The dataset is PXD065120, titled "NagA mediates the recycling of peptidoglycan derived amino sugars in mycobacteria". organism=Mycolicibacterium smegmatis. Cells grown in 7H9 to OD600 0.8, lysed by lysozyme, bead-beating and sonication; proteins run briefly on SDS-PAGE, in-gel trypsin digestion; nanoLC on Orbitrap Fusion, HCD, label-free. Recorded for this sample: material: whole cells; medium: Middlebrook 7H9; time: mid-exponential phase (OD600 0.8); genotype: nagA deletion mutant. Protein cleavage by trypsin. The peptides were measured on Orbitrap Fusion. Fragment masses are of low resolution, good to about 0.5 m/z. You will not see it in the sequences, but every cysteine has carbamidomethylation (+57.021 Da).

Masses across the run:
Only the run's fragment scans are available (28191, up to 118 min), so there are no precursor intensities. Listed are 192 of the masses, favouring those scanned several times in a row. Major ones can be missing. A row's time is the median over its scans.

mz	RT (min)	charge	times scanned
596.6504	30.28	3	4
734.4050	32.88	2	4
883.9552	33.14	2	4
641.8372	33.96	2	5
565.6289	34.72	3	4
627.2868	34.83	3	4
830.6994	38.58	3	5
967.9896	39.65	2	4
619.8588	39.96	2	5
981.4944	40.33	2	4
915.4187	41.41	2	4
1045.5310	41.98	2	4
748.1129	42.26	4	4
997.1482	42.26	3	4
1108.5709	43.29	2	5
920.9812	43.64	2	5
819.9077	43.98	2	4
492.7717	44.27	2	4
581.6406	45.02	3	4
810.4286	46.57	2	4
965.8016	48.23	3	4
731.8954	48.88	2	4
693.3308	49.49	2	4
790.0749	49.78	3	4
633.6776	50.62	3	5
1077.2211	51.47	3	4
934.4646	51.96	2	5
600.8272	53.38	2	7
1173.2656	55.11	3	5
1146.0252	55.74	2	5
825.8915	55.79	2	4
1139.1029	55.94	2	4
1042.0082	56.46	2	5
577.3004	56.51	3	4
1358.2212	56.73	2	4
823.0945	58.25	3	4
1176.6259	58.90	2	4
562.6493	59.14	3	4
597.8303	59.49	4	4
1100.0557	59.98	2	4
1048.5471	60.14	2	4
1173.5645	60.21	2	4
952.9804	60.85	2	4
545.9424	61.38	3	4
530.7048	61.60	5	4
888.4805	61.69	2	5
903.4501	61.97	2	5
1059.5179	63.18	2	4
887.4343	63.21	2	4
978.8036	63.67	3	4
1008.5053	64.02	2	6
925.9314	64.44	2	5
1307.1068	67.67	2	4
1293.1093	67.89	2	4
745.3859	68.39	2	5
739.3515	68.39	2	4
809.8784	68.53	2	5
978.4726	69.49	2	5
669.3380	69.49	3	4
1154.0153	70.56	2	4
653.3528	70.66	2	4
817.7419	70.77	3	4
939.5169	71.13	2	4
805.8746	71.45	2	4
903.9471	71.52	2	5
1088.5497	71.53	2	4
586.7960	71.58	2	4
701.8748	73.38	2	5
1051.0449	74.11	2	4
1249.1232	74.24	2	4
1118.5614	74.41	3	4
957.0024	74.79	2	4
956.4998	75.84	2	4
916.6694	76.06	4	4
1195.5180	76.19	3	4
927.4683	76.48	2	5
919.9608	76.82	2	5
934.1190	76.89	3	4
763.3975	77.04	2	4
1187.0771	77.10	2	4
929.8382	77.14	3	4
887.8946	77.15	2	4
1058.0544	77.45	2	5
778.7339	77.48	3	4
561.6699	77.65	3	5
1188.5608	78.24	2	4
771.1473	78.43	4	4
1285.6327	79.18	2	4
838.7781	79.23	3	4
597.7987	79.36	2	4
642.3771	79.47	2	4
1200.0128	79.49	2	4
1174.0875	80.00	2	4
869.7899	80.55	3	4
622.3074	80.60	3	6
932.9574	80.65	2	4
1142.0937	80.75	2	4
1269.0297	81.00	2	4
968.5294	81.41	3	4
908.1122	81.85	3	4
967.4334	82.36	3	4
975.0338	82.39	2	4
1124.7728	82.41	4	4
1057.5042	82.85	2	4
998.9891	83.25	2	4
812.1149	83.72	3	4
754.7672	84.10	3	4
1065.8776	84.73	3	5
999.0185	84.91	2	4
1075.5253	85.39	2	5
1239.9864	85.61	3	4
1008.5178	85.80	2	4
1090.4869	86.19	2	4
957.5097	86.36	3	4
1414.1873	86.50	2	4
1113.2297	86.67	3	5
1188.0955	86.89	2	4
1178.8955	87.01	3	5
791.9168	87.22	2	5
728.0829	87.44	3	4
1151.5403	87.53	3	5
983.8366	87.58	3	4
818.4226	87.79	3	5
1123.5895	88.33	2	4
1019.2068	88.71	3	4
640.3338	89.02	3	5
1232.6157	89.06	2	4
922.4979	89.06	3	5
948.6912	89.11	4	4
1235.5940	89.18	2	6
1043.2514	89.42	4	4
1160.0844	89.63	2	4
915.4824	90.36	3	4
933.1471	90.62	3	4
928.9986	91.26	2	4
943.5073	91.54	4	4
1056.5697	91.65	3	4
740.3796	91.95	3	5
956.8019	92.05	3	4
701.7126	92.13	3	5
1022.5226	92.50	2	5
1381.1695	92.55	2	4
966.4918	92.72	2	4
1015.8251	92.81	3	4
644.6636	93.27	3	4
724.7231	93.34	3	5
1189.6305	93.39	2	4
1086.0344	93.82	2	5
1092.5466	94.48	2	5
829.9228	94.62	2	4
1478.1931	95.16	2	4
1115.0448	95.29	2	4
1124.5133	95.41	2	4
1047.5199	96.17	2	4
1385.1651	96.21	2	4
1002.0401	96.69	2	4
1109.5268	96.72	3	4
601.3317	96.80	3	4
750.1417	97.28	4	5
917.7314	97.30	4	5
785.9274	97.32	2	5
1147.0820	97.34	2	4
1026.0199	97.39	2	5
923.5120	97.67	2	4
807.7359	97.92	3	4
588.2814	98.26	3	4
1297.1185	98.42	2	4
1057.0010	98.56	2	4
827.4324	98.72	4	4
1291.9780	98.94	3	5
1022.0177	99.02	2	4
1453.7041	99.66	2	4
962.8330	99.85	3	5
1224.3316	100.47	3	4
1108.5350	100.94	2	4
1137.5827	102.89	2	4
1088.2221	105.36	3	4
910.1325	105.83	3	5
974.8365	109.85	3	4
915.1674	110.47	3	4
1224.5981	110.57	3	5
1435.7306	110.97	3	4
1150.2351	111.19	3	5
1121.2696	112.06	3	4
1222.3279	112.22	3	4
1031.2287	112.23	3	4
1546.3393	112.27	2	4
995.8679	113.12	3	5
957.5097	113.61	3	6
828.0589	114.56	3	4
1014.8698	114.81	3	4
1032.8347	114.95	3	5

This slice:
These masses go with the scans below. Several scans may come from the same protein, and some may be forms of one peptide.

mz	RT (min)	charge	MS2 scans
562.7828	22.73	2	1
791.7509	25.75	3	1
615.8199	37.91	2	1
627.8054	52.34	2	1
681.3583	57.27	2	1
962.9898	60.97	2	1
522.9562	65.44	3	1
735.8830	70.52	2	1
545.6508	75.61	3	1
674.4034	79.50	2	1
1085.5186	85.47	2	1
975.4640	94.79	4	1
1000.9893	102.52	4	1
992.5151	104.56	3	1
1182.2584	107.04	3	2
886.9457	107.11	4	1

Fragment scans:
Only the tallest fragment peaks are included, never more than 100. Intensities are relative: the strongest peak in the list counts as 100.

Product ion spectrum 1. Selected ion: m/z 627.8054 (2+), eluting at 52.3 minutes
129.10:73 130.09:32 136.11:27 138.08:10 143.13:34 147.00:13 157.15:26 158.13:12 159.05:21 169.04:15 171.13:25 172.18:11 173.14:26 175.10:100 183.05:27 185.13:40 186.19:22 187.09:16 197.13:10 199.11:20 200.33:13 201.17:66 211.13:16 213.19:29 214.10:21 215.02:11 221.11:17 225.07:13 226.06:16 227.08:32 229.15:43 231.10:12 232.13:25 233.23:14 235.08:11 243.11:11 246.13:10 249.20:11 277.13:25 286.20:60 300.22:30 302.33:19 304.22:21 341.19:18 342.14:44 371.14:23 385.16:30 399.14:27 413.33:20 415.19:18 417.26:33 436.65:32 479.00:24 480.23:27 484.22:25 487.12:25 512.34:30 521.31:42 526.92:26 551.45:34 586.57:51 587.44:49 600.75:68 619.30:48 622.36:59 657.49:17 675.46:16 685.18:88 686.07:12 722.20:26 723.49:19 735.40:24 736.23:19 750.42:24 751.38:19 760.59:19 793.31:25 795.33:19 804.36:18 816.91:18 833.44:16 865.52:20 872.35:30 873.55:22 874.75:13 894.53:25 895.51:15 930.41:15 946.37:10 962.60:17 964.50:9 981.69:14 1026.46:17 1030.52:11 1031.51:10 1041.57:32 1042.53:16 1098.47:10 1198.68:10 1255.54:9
Proposed peptide: EVEM(ox)YGLLER, near certain, 99%
Protein: Prephenate dehydrogenase TyrA (tyrA, I7GAK6)
Identified fragments:
136.11 → imm Y
157.15 → y1-H2O
175.10 → y1
201.17 → a2
211.13 → b2-H2O
229.15 → b2
304.22 → y2
417.26 → y3
487.12 → b4-H2O
512.34 → y4-H2O
750.42 → y6
1026.46 → y8

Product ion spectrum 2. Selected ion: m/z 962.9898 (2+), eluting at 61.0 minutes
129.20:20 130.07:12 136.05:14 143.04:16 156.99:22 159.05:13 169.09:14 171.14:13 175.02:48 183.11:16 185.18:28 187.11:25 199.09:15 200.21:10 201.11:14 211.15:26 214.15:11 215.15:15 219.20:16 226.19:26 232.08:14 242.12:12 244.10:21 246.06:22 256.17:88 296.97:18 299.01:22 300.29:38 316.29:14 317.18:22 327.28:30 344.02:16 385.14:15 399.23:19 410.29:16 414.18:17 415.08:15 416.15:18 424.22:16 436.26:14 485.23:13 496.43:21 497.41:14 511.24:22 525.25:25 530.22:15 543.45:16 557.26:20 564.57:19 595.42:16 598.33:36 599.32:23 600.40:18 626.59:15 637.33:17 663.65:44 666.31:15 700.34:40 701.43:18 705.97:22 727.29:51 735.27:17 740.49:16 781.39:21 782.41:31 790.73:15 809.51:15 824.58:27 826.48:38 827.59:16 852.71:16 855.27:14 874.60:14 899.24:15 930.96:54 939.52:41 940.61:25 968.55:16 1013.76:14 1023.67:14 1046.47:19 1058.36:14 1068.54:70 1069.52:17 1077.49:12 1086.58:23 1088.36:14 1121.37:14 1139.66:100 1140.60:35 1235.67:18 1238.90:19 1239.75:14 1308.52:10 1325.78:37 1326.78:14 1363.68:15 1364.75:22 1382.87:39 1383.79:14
Proposed peptide: AALADTGSVAELVESGHAAR, near certain, 99%
Protein: Prephenate dehydrogenase TyrA (tyrA, I7GAK6)
Identified fragments:
143.04 → b2
175.02 → y1
246.06 → y2
256.17 → b3
317.18 → y3
327.28 → b4
414.18 → a5
424.22 → b5-H2O
436.26 → y4-H2O
511.24 → y5
525.25 → b6-H2O
543.45 → b6
598.33 → y6
663.65 → y13²⁺
727.29 → y7
826.48 → y8
827.59 → y8 M+1
939.52 → y9
940.61 → y9 M+1
968.55 → b11-H2O
1068.54 → y10
1069.52 → y10 M+1
1139.66 → y11
1140.60 → y11 M+1
1325.78 → y13
1326.78 → y13 M+1
1364.75 → y14-H2O
1382.87 → y14
1383.79 → y14 M+1

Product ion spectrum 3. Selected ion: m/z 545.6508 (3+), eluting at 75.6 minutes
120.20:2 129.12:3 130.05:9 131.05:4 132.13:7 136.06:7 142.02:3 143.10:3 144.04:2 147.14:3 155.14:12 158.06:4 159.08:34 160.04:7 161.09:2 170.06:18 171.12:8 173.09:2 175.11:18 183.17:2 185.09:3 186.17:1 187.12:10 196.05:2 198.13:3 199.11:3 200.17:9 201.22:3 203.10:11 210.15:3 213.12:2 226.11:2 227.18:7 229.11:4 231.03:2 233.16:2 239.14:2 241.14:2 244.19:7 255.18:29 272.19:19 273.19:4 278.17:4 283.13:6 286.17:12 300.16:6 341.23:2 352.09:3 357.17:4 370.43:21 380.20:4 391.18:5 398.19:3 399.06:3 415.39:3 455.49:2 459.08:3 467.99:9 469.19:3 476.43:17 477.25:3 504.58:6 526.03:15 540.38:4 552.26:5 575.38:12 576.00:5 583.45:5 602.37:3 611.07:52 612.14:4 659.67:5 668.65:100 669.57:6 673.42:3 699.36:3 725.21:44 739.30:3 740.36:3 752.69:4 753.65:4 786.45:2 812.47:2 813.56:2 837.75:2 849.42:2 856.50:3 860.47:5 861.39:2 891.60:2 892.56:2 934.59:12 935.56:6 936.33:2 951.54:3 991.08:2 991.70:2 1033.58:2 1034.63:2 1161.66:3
Proposed peptide: WLDAVVPDRPVVLR, near certain, 99%
Protein: Amidohydrolase family protein (MSMEG_0445, A0QPM0)
Identified fragments:
159.08 → imm W
175.11 → y1
272.19 → a2
300.16 → b2
370.43 → y6²⁺
476.43 → y8²⁺
526.03 → y9²⁺
575.38 → y10²⁺ or b10²⁺
583.45 → y5
611.07 → y11²⁺
668.65 → y12²⁺
725.21 → y13²⁺
934.59 → y8-NH3
935.56 → y8-NH3 M+1
951.54 → y8

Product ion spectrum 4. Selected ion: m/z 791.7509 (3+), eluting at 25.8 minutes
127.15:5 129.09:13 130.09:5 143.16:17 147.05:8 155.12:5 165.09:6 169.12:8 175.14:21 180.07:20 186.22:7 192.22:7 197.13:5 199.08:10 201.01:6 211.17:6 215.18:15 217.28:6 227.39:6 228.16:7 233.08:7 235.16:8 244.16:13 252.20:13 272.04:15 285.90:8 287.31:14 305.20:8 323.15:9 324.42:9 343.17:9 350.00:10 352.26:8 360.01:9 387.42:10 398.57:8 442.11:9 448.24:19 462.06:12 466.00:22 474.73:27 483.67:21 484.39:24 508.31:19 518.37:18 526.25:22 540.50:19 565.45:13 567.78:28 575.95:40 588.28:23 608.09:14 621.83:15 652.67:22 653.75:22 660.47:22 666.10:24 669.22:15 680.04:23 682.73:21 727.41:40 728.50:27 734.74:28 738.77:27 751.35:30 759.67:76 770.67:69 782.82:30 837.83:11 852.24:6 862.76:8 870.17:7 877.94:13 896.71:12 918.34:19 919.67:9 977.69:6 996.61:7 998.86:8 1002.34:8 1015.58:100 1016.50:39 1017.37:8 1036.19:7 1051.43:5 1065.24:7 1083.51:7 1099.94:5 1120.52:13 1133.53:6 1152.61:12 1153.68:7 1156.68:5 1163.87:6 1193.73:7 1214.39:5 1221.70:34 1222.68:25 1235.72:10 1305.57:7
Proposed peptide: RLTGHQTTALAAHPGASNTELAR, near certain, 99%
Protein: Short-chain dehydrogenase/reductase SDR (MSMEI_0857, I7FX58)
Identified fragments:
129.09 → a1
175.14 → y1
186.22 → b3²⁺
228.16 → y2-H2O
252.20 → b2-H2O
343.17 → a3
352.26 → y6²⁺
483.67 → b9²⁺
508.31 → y10²⁺
540.50 → b10²⁺
565.45 → b5
575.95 → b11²⁺
680.04 → b13²⁺
918.34 → y9
1002.34 → y20²⁺
1015.58 → y10
1016.50 → y10 M+1
1152.61 → y11
1153.68 → y11 M+1
1221.70 → b12
1222.68 → b12 M+1

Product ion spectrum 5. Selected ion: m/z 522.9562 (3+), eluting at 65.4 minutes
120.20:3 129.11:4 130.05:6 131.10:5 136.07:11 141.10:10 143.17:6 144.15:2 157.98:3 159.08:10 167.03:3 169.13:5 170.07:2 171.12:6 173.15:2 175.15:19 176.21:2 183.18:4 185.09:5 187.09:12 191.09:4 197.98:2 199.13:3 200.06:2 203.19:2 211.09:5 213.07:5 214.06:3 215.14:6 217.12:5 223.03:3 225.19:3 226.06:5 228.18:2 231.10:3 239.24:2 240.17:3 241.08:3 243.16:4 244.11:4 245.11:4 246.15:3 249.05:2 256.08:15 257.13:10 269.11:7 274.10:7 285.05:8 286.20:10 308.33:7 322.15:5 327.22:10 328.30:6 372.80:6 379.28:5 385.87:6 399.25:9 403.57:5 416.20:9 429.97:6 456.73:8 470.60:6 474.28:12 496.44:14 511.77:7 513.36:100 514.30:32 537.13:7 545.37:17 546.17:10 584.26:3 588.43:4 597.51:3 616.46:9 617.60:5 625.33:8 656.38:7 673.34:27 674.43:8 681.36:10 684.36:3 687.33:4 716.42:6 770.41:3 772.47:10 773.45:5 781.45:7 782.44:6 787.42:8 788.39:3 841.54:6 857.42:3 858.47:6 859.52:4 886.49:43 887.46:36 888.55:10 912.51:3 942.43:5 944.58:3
Proposed peptide: VAGLHFFNPAPLQR, near certain, 99%
Protein: 3-hydroxybutyryl-CoA dehydrogenase (MSMEG_4115, A0QZQ9)
Identified fragments:
120.20 → imm F
143.17 → a2
171.12 → b2
175.15 → y1
228.18 → b3
286.20 → y2-NH3
399.25 → y3-NH3
416.20 → y3
513.36 → y4
514.30 → y4 M+1
545.37 → y9²⁺
625.33 → b6
681.36 → y6
772.47 → b7
773.45 → b7 M+1
886.49 → b8

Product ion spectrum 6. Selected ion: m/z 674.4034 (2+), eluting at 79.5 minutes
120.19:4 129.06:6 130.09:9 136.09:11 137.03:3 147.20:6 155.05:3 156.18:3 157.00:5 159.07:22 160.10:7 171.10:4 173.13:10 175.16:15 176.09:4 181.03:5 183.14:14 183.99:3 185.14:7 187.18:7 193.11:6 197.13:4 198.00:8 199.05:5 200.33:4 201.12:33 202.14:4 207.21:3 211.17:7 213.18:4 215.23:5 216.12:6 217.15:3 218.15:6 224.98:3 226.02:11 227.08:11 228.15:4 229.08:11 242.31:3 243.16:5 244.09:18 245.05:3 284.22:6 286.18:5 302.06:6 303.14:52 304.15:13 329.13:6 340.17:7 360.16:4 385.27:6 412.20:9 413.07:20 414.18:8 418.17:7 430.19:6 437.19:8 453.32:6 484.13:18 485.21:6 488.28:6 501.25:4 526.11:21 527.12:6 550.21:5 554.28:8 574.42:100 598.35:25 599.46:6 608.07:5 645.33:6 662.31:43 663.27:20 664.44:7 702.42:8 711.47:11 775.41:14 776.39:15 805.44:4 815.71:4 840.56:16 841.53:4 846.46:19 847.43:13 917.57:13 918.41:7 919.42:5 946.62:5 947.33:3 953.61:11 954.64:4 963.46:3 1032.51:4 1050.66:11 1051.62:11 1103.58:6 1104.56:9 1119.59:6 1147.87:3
Proposed peptide: TVPPLELPAVGVR, near certain, 99%
Protein: Amidohydrolase family protein (MSMEG_0445, A0QPM0)
Identified fragments:
173.13 → a2
175.16 → y1
183.14 → b2-H2O
201.12 → b2
501.25 → y5
526.11 → y10²⁺
574.42 → y11²⁺
598.35 → y6
599.46 → y6 M+1
711.47 → y7
840.56 → y8
841.53 → y8 M+1
953.61 → y9
954.64 → y9 M+1
1050.66 → y10

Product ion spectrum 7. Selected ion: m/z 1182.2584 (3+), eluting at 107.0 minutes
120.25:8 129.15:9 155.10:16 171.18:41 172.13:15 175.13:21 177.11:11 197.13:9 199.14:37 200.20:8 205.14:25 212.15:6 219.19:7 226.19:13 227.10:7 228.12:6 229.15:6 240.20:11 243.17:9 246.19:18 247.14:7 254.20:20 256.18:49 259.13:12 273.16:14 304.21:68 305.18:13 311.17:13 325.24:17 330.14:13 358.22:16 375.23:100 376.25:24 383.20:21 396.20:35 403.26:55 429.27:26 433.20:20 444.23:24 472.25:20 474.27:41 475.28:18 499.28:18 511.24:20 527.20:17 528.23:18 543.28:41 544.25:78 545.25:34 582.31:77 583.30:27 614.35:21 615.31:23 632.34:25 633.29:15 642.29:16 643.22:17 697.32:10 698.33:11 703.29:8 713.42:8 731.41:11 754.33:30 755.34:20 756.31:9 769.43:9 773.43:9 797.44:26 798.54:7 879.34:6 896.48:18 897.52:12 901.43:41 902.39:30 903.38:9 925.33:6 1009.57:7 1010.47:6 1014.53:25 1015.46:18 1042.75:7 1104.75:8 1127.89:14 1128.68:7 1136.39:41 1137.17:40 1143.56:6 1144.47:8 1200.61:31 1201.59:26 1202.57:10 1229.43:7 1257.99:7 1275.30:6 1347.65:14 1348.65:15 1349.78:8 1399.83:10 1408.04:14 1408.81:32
Proposed peptide: VVGFVASAPGFGGQPGVVNGASELFGEIFGDAGAHAR, near certain, 99%
Protein: Endoribonuclease L-PSP family (MSMEI_6031, I7FUB6)
Identified fragments:
171.18 → a2
175.13 → y1
199.14 → b2
246.19 → y2
256.18 → b3
375.23 → a4
383.20 → y3
403.26 → b4
474.27 → a5
511.24 → y5
582.31 → y6
583.30 → y6 M+1
632.34 → a7
642.29 → b7-H2O
697.32 → y7
713.42 → b8-H2O
731.41 → b8
754.33 → y8
901.43 → y9
902.39 → y9 M+1
1009.57 → y20²⁺
1014.53 → y10
1015.46 → y10 M+1
1136.39 → y23²⁺
1143.56 → y11
1200.61 → y12
1347.65 → y13

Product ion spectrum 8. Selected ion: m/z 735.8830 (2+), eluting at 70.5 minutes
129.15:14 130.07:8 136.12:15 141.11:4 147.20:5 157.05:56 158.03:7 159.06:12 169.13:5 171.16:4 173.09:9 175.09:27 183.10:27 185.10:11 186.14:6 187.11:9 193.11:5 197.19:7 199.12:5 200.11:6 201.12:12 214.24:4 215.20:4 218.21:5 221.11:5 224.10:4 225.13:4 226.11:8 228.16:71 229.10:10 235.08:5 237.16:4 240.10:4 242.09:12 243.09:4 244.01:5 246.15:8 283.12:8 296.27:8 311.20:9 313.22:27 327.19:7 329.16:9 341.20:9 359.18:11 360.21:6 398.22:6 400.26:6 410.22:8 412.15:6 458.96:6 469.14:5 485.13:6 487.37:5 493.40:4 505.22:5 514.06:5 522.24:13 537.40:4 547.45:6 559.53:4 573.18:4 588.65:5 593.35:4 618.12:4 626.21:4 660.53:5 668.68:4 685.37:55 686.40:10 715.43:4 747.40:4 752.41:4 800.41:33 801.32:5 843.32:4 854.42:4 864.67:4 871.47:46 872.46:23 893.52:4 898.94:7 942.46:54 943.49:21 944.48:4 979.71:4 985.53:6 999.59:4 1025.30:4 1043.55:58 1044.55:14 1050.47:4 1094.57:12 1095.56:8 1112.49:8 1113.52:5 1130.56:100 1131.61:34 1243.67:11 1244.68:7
Proposed peptide: VGALSTAADYYLAR, near certain, 99%
Protein: Amidohydrolase family protein (MSMEG_0445, A0QPM0)
Identified fragments:
129.15 → a2
136.12 → imm Y
157.05 → b2
175.09 → y1
200.11 → a3
228.16 → b3
246.15 → y2
313.22 → a4
341.20 → b4
359.18 → y3
400.26 → a5
410.22 → b5-H2O
522.24 → y4 or y9²⁺
685.37 → y5
800.41 → y6
801.32 → y6 M+1
854.42 → y7-NH3
871.47 → y7
872.46 → y7 M+1
942.46 → y8
943.49 → y8 M+1
1043.55 → y9
1044.55 → y9 M+1
1094.57 → b11-H2O
1095.56 → b11-H2O M+1
1112.49 → b11
1130.56 → y10
1131.61 → y10 M+1
1243.67 → y11
1244.68 → y11 M+1

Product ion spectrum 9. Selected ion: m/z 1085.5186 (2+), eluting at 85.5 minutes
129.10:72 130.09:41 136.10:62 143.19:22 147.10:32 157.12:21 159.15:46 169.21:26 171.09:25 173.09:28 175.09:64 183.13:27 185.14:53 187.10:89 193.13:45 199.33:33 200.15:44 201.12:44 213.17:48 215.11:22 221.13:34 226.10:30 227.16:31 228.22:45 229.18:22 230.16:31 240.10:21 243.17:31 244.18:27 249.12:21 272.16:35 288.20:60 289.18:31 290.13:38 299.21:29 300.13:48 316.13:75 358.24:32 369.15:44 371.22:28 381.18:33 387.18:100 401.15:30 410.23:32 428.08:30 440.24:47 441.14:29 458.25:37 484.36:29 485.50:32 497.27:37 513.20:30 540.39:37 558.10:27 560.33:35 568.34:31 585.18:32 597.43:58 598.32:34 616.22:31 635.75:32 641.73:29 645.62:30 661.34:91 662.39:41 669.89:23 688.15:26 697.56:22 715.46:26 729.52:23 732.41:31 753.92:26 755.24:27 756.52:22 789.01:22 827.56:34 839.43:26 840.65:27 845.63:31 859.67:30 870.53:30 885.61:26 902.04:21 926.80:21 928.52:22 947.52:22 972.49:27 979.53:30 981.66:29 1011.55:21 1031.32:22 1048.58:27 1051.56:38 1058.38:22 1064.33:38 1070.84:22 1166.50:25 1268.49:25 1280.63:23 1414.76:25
Proposed peptide: SVEAVQAATFDGFDATANLDK, near certain, 99%
Protein: Prephenate dehydrogenase TyrA (tyrA, I7GAK6)
Identified fragments:
129.10 → y1-H2O
147.10 → y1
159.15 → a2
169.21 → b2-H2O
187.10 → b2
288.20 → a3
316.13 → b3
369.15 → b4-H2O
387.18 → b4
560.33 → y5
661.34 → y6
662.39 → y6 M+1
732.41 → y7
756.52 → b8
839.43 → b9-H2O
1051.56 → y10
1166.50 → y11
1414.76 → y13

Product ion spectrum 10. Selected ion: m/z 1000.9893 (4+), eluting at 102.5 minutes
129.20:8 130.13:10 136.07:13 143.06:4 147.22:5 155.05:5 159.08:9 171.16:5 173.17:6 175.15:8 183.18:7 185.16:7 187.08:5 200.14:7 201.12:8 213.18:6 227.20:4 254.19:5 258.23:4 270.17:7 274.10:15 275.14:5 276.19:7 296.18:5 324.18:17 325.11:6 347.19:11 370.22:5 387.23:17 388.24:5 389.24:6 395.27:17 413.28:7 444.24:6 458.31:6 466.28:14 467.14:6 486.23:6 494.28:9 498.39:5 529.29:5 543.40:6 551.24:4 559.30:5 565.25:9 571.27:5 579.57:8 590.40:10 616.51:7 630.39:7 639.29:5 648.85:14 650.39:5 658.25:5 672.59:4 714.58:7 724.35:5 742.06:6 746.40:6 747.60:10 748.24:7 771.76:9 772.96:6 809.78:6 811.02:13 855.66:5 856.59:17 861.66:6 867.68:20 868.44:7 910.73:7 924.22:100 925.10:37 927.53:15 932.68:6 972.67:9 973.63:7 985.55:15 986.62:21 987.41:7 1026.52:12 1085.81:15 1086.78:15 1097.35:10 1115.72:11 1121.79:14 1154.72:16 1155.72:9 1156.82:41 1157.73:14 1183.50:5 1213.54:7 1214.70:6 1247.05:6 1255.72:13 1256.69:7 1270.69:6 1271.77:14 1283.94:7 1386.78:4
Proposed peptide: RTADGEPEGGWTPHEILPPEAALASYTGAVAYQAFAEK, near certain, 99%
Protein: Amidohydrolase family protein (MSMEG_0445, A0QPM0)
Identified fragments:
129.20 → a1 or y1-H2O
136.07 → imm Y
147.22 → y1
159.08 → imm W
276.19 → y2
347.19 → y3
444.24 → b4
494.28 → y4
565.25 → y5
630.39 → b6
771.76 → b22³⁺
811.02 → b15²⁺
856.59 → y7 or b8
867.68 → b16²⁺
924.22 → b17²⁺
927.53 → y8
972.67 → b18²⁺ or y19-NH3²⁺
1026.52 → y9
1085.81 → b20²⁺
1154.72 → y11
1155.72 → y11 M+1
1156.82 → b22²⁺ or b11
1255.72 → y12
1256.69 → y12 M+1

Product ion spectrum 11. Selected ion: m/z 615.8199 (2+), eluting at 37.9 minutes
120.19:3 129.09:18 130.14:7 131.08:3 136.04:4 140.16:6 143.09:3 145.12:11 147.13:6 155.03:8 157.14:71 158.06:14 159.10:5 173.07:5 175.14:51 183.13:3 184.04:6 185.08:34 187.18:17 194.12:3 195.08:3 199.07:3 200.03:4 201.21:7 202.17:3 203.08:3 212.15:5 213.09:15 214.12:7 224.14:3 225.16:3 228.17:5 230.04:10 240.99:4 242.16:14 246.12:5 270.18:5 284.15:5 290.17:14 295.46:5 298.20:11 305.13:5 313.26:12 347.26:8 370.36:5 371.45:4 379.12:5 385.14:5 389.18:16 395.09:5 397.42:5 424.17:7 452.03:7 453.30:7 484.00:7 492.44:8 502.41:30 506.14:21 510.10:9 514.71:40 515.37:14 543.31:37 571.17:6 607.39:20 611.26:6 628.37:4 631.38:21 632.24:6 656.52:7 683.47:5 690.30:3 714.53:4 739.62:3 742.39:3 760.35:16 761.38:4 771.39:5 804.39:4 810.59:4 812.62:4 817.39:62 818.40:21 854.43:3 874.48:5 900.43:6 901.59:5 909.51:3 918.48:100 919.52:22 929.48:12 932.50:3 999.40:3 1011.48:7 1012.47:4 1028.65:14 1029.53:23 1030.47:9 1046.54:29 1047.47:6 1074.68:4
Proposed peptide: ALQTGEELVDR, near certain, 99%
Protein: 3-hydroxybutyryl-CoA dehydrogenase (MSMEG_4115, A0QZQ9)
Identified fragments:
157.14 → a2 or y1-H2O
175.14 → y1
185.08 → b2
290.17 → y2
313.26 → b3
389.18 → y3
453.30 → b5-H2O
502.41 → y4
631.38 → y5
632.24 → y5 M+1
742.39 → y6-H2O
760.35 → y6
761.38 → y6 M+1
817.39 → y7
818.40 → y7 M+1
900.43 → y8-H2O
918.48 → y8
919.52 → y8 M+1
1029.53 → y9-NH3
1030.47 → y9-NH3 M+1
1046.54 → y9
1047.47 → y9 M+1

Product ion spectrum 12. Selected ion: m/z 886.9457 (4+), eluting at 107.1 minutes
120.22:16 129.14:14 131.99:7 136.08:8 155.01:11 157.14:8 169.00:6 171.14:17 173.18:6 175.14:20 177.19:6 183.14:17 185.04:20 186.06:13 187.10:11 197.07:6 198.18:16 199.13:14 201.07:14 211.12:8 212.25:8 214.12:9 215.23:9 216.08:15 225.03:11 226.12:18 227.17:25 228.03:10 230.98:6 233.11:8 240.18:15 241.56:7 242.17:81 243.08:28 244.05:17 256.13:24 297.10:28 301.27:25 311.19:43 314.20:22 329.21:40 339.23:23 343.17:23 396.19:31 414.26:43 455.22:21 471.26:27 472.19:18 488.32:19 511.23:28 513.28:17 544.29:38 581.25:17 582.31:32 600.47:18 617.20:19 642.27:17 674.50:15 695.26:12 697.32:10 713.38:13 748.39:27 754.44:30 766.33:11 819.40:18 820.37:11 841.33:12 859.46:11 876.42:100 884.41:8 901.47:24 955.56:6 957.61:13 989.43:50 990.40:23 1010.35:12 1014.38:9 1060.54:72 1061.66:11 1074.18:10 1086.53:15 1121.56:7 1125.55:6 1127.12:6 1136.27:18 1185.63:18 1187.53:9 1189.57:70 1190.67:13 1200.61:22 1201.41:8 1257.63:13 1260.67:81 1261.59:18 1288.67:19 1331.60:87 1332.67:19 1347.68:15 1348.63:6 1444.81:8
Same neutral mass as scan 7, in a different charge state and at about the same time. Recurring here: scan 7's y6, y7, y8, y9, y10, y12, y13 and y23²⁺.
Proposed peptide: VVGFVASAPGFGGQPGVVNGASELFGEIFGDAGAHAR, very likely, 90%
Protein: Endoribonuclease L-PSP family (MSMEI_6031, I7FUB6)
Identified fragments:
120.22 → imm F
157.14 → y1-H2O
171.14 → a2
175.14 → y1
256.13 → b3
511.23 → y5
582.31 → y6
674.50 → y13²⁺
697.32 → y7
713.38 → b8-H2O
754.44 → y8
884.41 → y9-NH3
901.47 → y9
1014.38 → y10
1125.55 → y11-H2O
1127.12 → y23-H2O²⁺
1136.27 → y23²⁺
1200.61 → y12
1201.41 → y12 M+1
1347.68 → y13
1348.63 → y13 M+1

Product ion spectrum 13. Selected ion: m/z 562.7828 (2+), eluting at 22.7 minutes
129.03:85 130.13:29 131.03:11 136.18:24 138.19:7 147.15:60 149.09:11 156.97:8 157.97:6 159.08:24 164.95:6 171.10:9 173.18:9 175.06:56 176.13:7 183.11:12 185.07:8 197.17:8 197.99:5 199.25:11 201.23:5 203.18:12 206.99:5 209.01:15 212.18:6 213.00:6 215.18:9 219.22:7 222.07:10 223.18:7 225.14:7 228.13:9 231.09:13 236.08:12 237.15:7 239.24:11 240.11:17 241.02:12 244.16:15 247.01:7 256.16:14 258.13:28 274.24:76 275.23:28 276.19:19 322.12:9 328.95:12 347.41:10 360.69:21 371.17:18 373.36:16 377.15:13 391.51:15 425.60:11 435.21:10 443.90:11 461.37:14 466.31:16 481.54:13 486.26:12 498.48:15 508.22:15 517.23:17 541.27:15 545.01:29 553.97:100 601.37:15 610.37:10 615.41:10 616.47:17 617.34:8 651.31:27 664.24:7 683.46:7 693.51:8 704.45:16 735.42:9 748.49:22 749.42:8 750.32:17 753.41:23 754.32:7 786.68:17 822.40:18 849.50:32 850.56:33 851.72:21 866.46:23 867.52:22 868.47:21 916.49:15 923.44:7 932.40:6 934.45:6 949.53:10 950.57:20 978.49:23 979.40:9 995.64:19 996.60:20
Proposed peptide: SRYDEVVEK, very likely, 95%
Protein: aldehyde dehydrogenase (NAD(+)) (MSMEG_0309, A0QP86)
Identified fragments:
129.03 → y1-H2O
136.18 → imm Y
147.15 → y1
244.16 → b2
258.13 → y2-H2O
553.97 → precursor-H2O²⁺
651.31 → b5
750.32 → b6
849.50 → b7
978.49 → b8
979.40 → b8 M+1

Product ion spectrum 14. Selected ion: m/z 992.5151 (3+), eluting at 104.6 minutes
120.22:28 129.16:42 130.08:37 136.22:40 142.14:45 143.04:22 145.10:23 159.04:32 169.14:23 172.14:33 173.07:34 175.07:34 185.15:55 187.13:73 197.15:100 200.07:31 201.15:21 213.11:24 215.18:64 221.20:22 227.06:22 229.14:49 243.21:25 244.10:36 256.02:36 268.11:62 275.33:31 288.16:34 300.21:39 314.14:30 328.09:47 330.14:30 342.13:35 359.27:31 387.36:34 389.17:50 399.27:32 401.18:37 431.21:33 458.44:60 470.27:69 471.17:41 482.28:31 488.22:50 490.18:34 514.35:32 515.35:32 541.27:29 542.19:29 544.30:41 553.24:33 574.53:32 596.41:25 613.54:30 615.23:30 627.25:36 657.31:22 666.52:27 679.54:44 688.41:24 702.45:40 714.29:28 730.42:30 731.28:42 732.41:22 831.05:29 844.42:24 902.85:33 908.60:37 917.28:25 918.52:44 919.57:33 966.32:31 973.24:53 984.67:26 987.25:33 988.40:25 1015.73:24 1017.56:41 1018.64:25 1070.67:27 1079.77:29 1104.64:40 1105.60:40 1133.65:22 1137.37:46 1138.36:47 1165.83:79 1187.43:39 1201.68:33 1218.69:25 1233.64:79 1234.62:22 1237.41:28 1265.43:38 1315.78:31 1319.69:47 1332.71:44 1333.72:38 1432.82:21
Proposed peptide: ITATTDVTDLADVDLVVESVTENAEVKK, near certain, 99%
Protein: 3-hydroxybutyryl-CoA dehydrogenase (MSMEG_4115, A0QZQ9)
Identified fragments:
129.16 → y1-H2O
187.13 → a2
197.15 → b2-H2O
215.18 → b2
275.33 → y2
470.27 → b5-H2O
488.22 → b5
688.41 → y6
702.45 → b7
918.52 → y8
919.57 → y8 M+1
973.24 → y18²⁺
1017.56 → y9
1018.64 → y9 M+1
1104.64 → y10
1187.43 → y22²⁺
1201.68 → b23²⁺
1233.64 → y11
1234.62 → y11 M+1
1237.41 → b24²⁺
1332.71 → y12
1333.72 → y12 M+1

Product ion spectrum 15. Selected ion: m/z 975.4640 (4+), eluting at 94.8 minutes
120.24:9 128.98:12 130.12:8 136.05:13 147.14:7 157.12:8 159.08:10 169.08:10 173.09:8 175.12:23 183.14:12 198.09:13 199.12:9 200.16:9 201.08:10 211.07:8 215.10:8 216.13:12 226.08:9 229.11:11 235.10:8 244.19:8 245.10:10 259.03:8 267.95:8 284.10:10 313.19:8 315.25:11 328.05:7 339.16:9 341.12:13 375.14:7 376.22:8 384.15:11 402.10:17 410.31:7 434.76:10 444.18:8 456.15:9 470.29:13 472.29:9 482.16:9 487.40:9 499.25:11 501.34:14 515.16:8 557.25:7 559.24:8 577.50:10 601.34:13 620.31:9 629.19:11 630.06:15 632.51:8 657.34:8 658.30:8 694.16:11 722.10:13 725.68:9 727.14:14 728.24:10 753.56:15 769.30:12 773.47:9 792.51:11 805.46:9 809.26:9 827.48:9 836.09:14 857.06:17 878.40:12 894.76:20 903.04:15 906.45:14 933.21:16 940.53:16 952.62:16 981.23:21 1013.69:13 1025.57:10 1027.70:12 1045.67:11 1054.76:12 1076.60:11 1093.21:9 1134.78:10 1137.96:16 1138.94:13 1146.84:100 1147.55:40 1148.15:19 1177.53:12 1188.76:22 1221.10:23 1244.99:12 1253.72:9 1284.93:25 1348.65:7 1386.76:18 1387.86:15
Proposed peptide: AGSADVEVDLEGGFLM(ox)PSFGDGHAHPLYGGLESAGPAVR, very likely, 90%
Protein: Amidohydrolase family protein (MSMEG_0445, A0QPM0)
Identified fragments:
120.24 → imm F
128.98 → b2
136.05 → imm Y
157.12 → y1-H2O
175.12 → y1
198.09 → b3-H2O
216.13 → b3
384.15 → b5-H2O
402.10 → b5
499.25 → y5
501.34 → b6
657.34 → y7
952.62 → y19²⁺
981.23 → y20²⁺
1013.69 → y11
1054.76 → y21²⁺
1146.84 → y23²⁺
1147.55 → b35-H2O³⁺
1188.76 → b24²⁺
1386.76 → y14
1387.86 → y14 M+1

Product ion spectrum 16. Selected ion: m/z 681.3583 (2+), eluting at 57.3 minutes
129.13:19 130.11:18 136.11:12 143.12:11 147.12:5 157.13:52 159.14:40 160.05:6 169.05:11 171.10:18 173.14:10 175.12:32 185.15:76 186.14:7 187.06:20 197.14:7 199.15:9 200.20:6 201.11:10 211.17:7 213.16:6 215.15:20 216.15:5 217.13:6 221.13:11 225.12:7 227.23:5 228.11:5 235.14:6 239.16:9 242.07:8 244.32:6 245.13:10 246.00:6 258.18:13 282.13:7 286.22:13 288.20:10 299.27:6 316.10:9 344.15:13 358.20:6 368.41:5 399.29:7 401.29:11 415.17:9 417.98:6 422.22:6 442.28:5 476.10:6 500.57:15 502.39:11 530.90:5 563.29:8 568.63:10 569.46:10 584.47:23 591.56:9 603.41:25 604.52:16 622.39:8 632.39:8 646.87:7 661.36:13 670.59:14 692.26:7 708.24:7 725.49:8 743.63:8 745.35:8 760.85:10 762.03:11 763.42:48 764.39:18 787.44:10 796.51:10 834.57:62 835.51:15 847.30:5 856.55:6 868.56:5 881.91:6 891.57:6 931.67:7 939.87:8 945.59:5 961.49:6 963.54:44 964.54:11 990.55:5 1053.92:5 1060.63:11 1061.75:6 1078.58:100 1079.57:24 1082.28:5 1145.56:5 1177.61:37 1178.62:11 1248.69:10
Proposed peptide: LAVDEACTTLIR, near certain, 99%
Protein: RsbW protein (MSMEG_1803, A0QTD7)
Identified fragments:
157.13 → a2
175.12 → y1
185.15 → b2
288.20 → y2
399.29 → b4
401.29 → y3
502.39 → y4
603.41 → y5
745.35 → y6-H2O
763.42 → y6
764.39 → y6 M+1
834.57 → y7
835.51 → y7 M+1
945.59 → y8-H2O
961.49 → b9
963.54 → y8
964.54 → y8 M+1
1078.58 → y9
1079.57 → y9 M+1
1177.61 → y10
1178.62 → y10 M+1
1248.69 → y11

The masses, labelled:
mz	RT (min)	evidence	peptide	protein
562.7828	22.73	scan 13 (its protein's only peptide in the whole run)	SRYDEVVEK	aldehyde dehydrogenase (NAD(+)) (A0QP86) (rests on one peptide)
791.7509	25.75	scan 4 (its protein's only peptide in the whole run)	RLTGHQTTALAAHPGASNTELAR	Short-chain dehydrogenase/reductase SDR (I7FX58) (rests on one peptide)
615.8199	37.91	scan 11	ALQTGEELVDR	3-hydroxybutyryl-CoA dehydrogenase (A0QZQ9)
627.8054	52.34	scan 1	EVEM(ox)YGLLER	tyrA
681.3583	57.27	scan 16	LAVDEACTTLIR	RsbW protein (A0QTD7)
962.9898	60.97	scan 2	AALADTGSVAELVESGHAAR	tyrA
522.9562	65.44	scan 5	VAGLHFFNPAPLQR	3-hydroxybutyryl-CoA dehydrogenase (A0QZQ9)
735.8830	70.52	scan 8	VGALSTAADYYLAR	Amidohydrolase family protein (A0QPM0)
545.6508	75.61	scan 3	WLDAVVPDRPVVLR	Amidohydrolase family protein (A0QPM0)
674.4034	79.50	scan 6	TVPPLELPAVGVR	Amidohydrolase family protein (A0QPM0)
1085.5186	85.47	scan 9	SVEAVQAATFDGFDATANLDK	tyrA
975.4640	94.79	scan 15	AGSADVEVDLEGGFLM(ox)PSFGDGHAHPLYGGLESAGPAVR	Amidohydrolase family protein (A0QPM0)
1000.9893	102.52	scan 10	RTADGEPEGGWTPHEILPPEAALASYTGAVAYQAFAEK	Amidohydrolase family protein (A0QPM0)
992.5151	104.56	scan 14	ITATTDVTDLADVDLVVESVTENAEVKK	3-hydroxybutyryl-CoA dehydrogenase (A0QZQ9)
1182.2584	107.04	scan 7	VVGFVASAPGFGGQPGVVNGASELFGEIFGDAGAHAR	Endoribonuclease L-PSP family (I7FUB6)
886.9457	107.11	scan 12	VVGFVASAPGFGGQPGVVNGASELFGEIFGDAGAHAR	Endoribonuclease L-PSP family (I7FUB6)

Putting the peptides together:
- Scans 1, 2 and 9: 3 peptides of Prephenate dehydrogenase TyrA (tyrA, I7GAK6). These scans cover residues 43-63, 113-122 and 262-281 of its 327 residues.
- Scans 3, 6, 8, 10 and 15: 5 peptides of Amidohydrolase family protein (MSMEG_0445, A0QPM0). These scans cover residues 48-86, 130-143, 208-221, 460-497 and 519-531 of its 545 residues.
- Scans 5, 11 and 14: 3 peptides of 3-hydroxybutyryl-CoA dehydrogenase (MSMEG_4115, A0QZQ9). These scans cover residues 76-103, 141-154 and 161-171 of its 293 residues.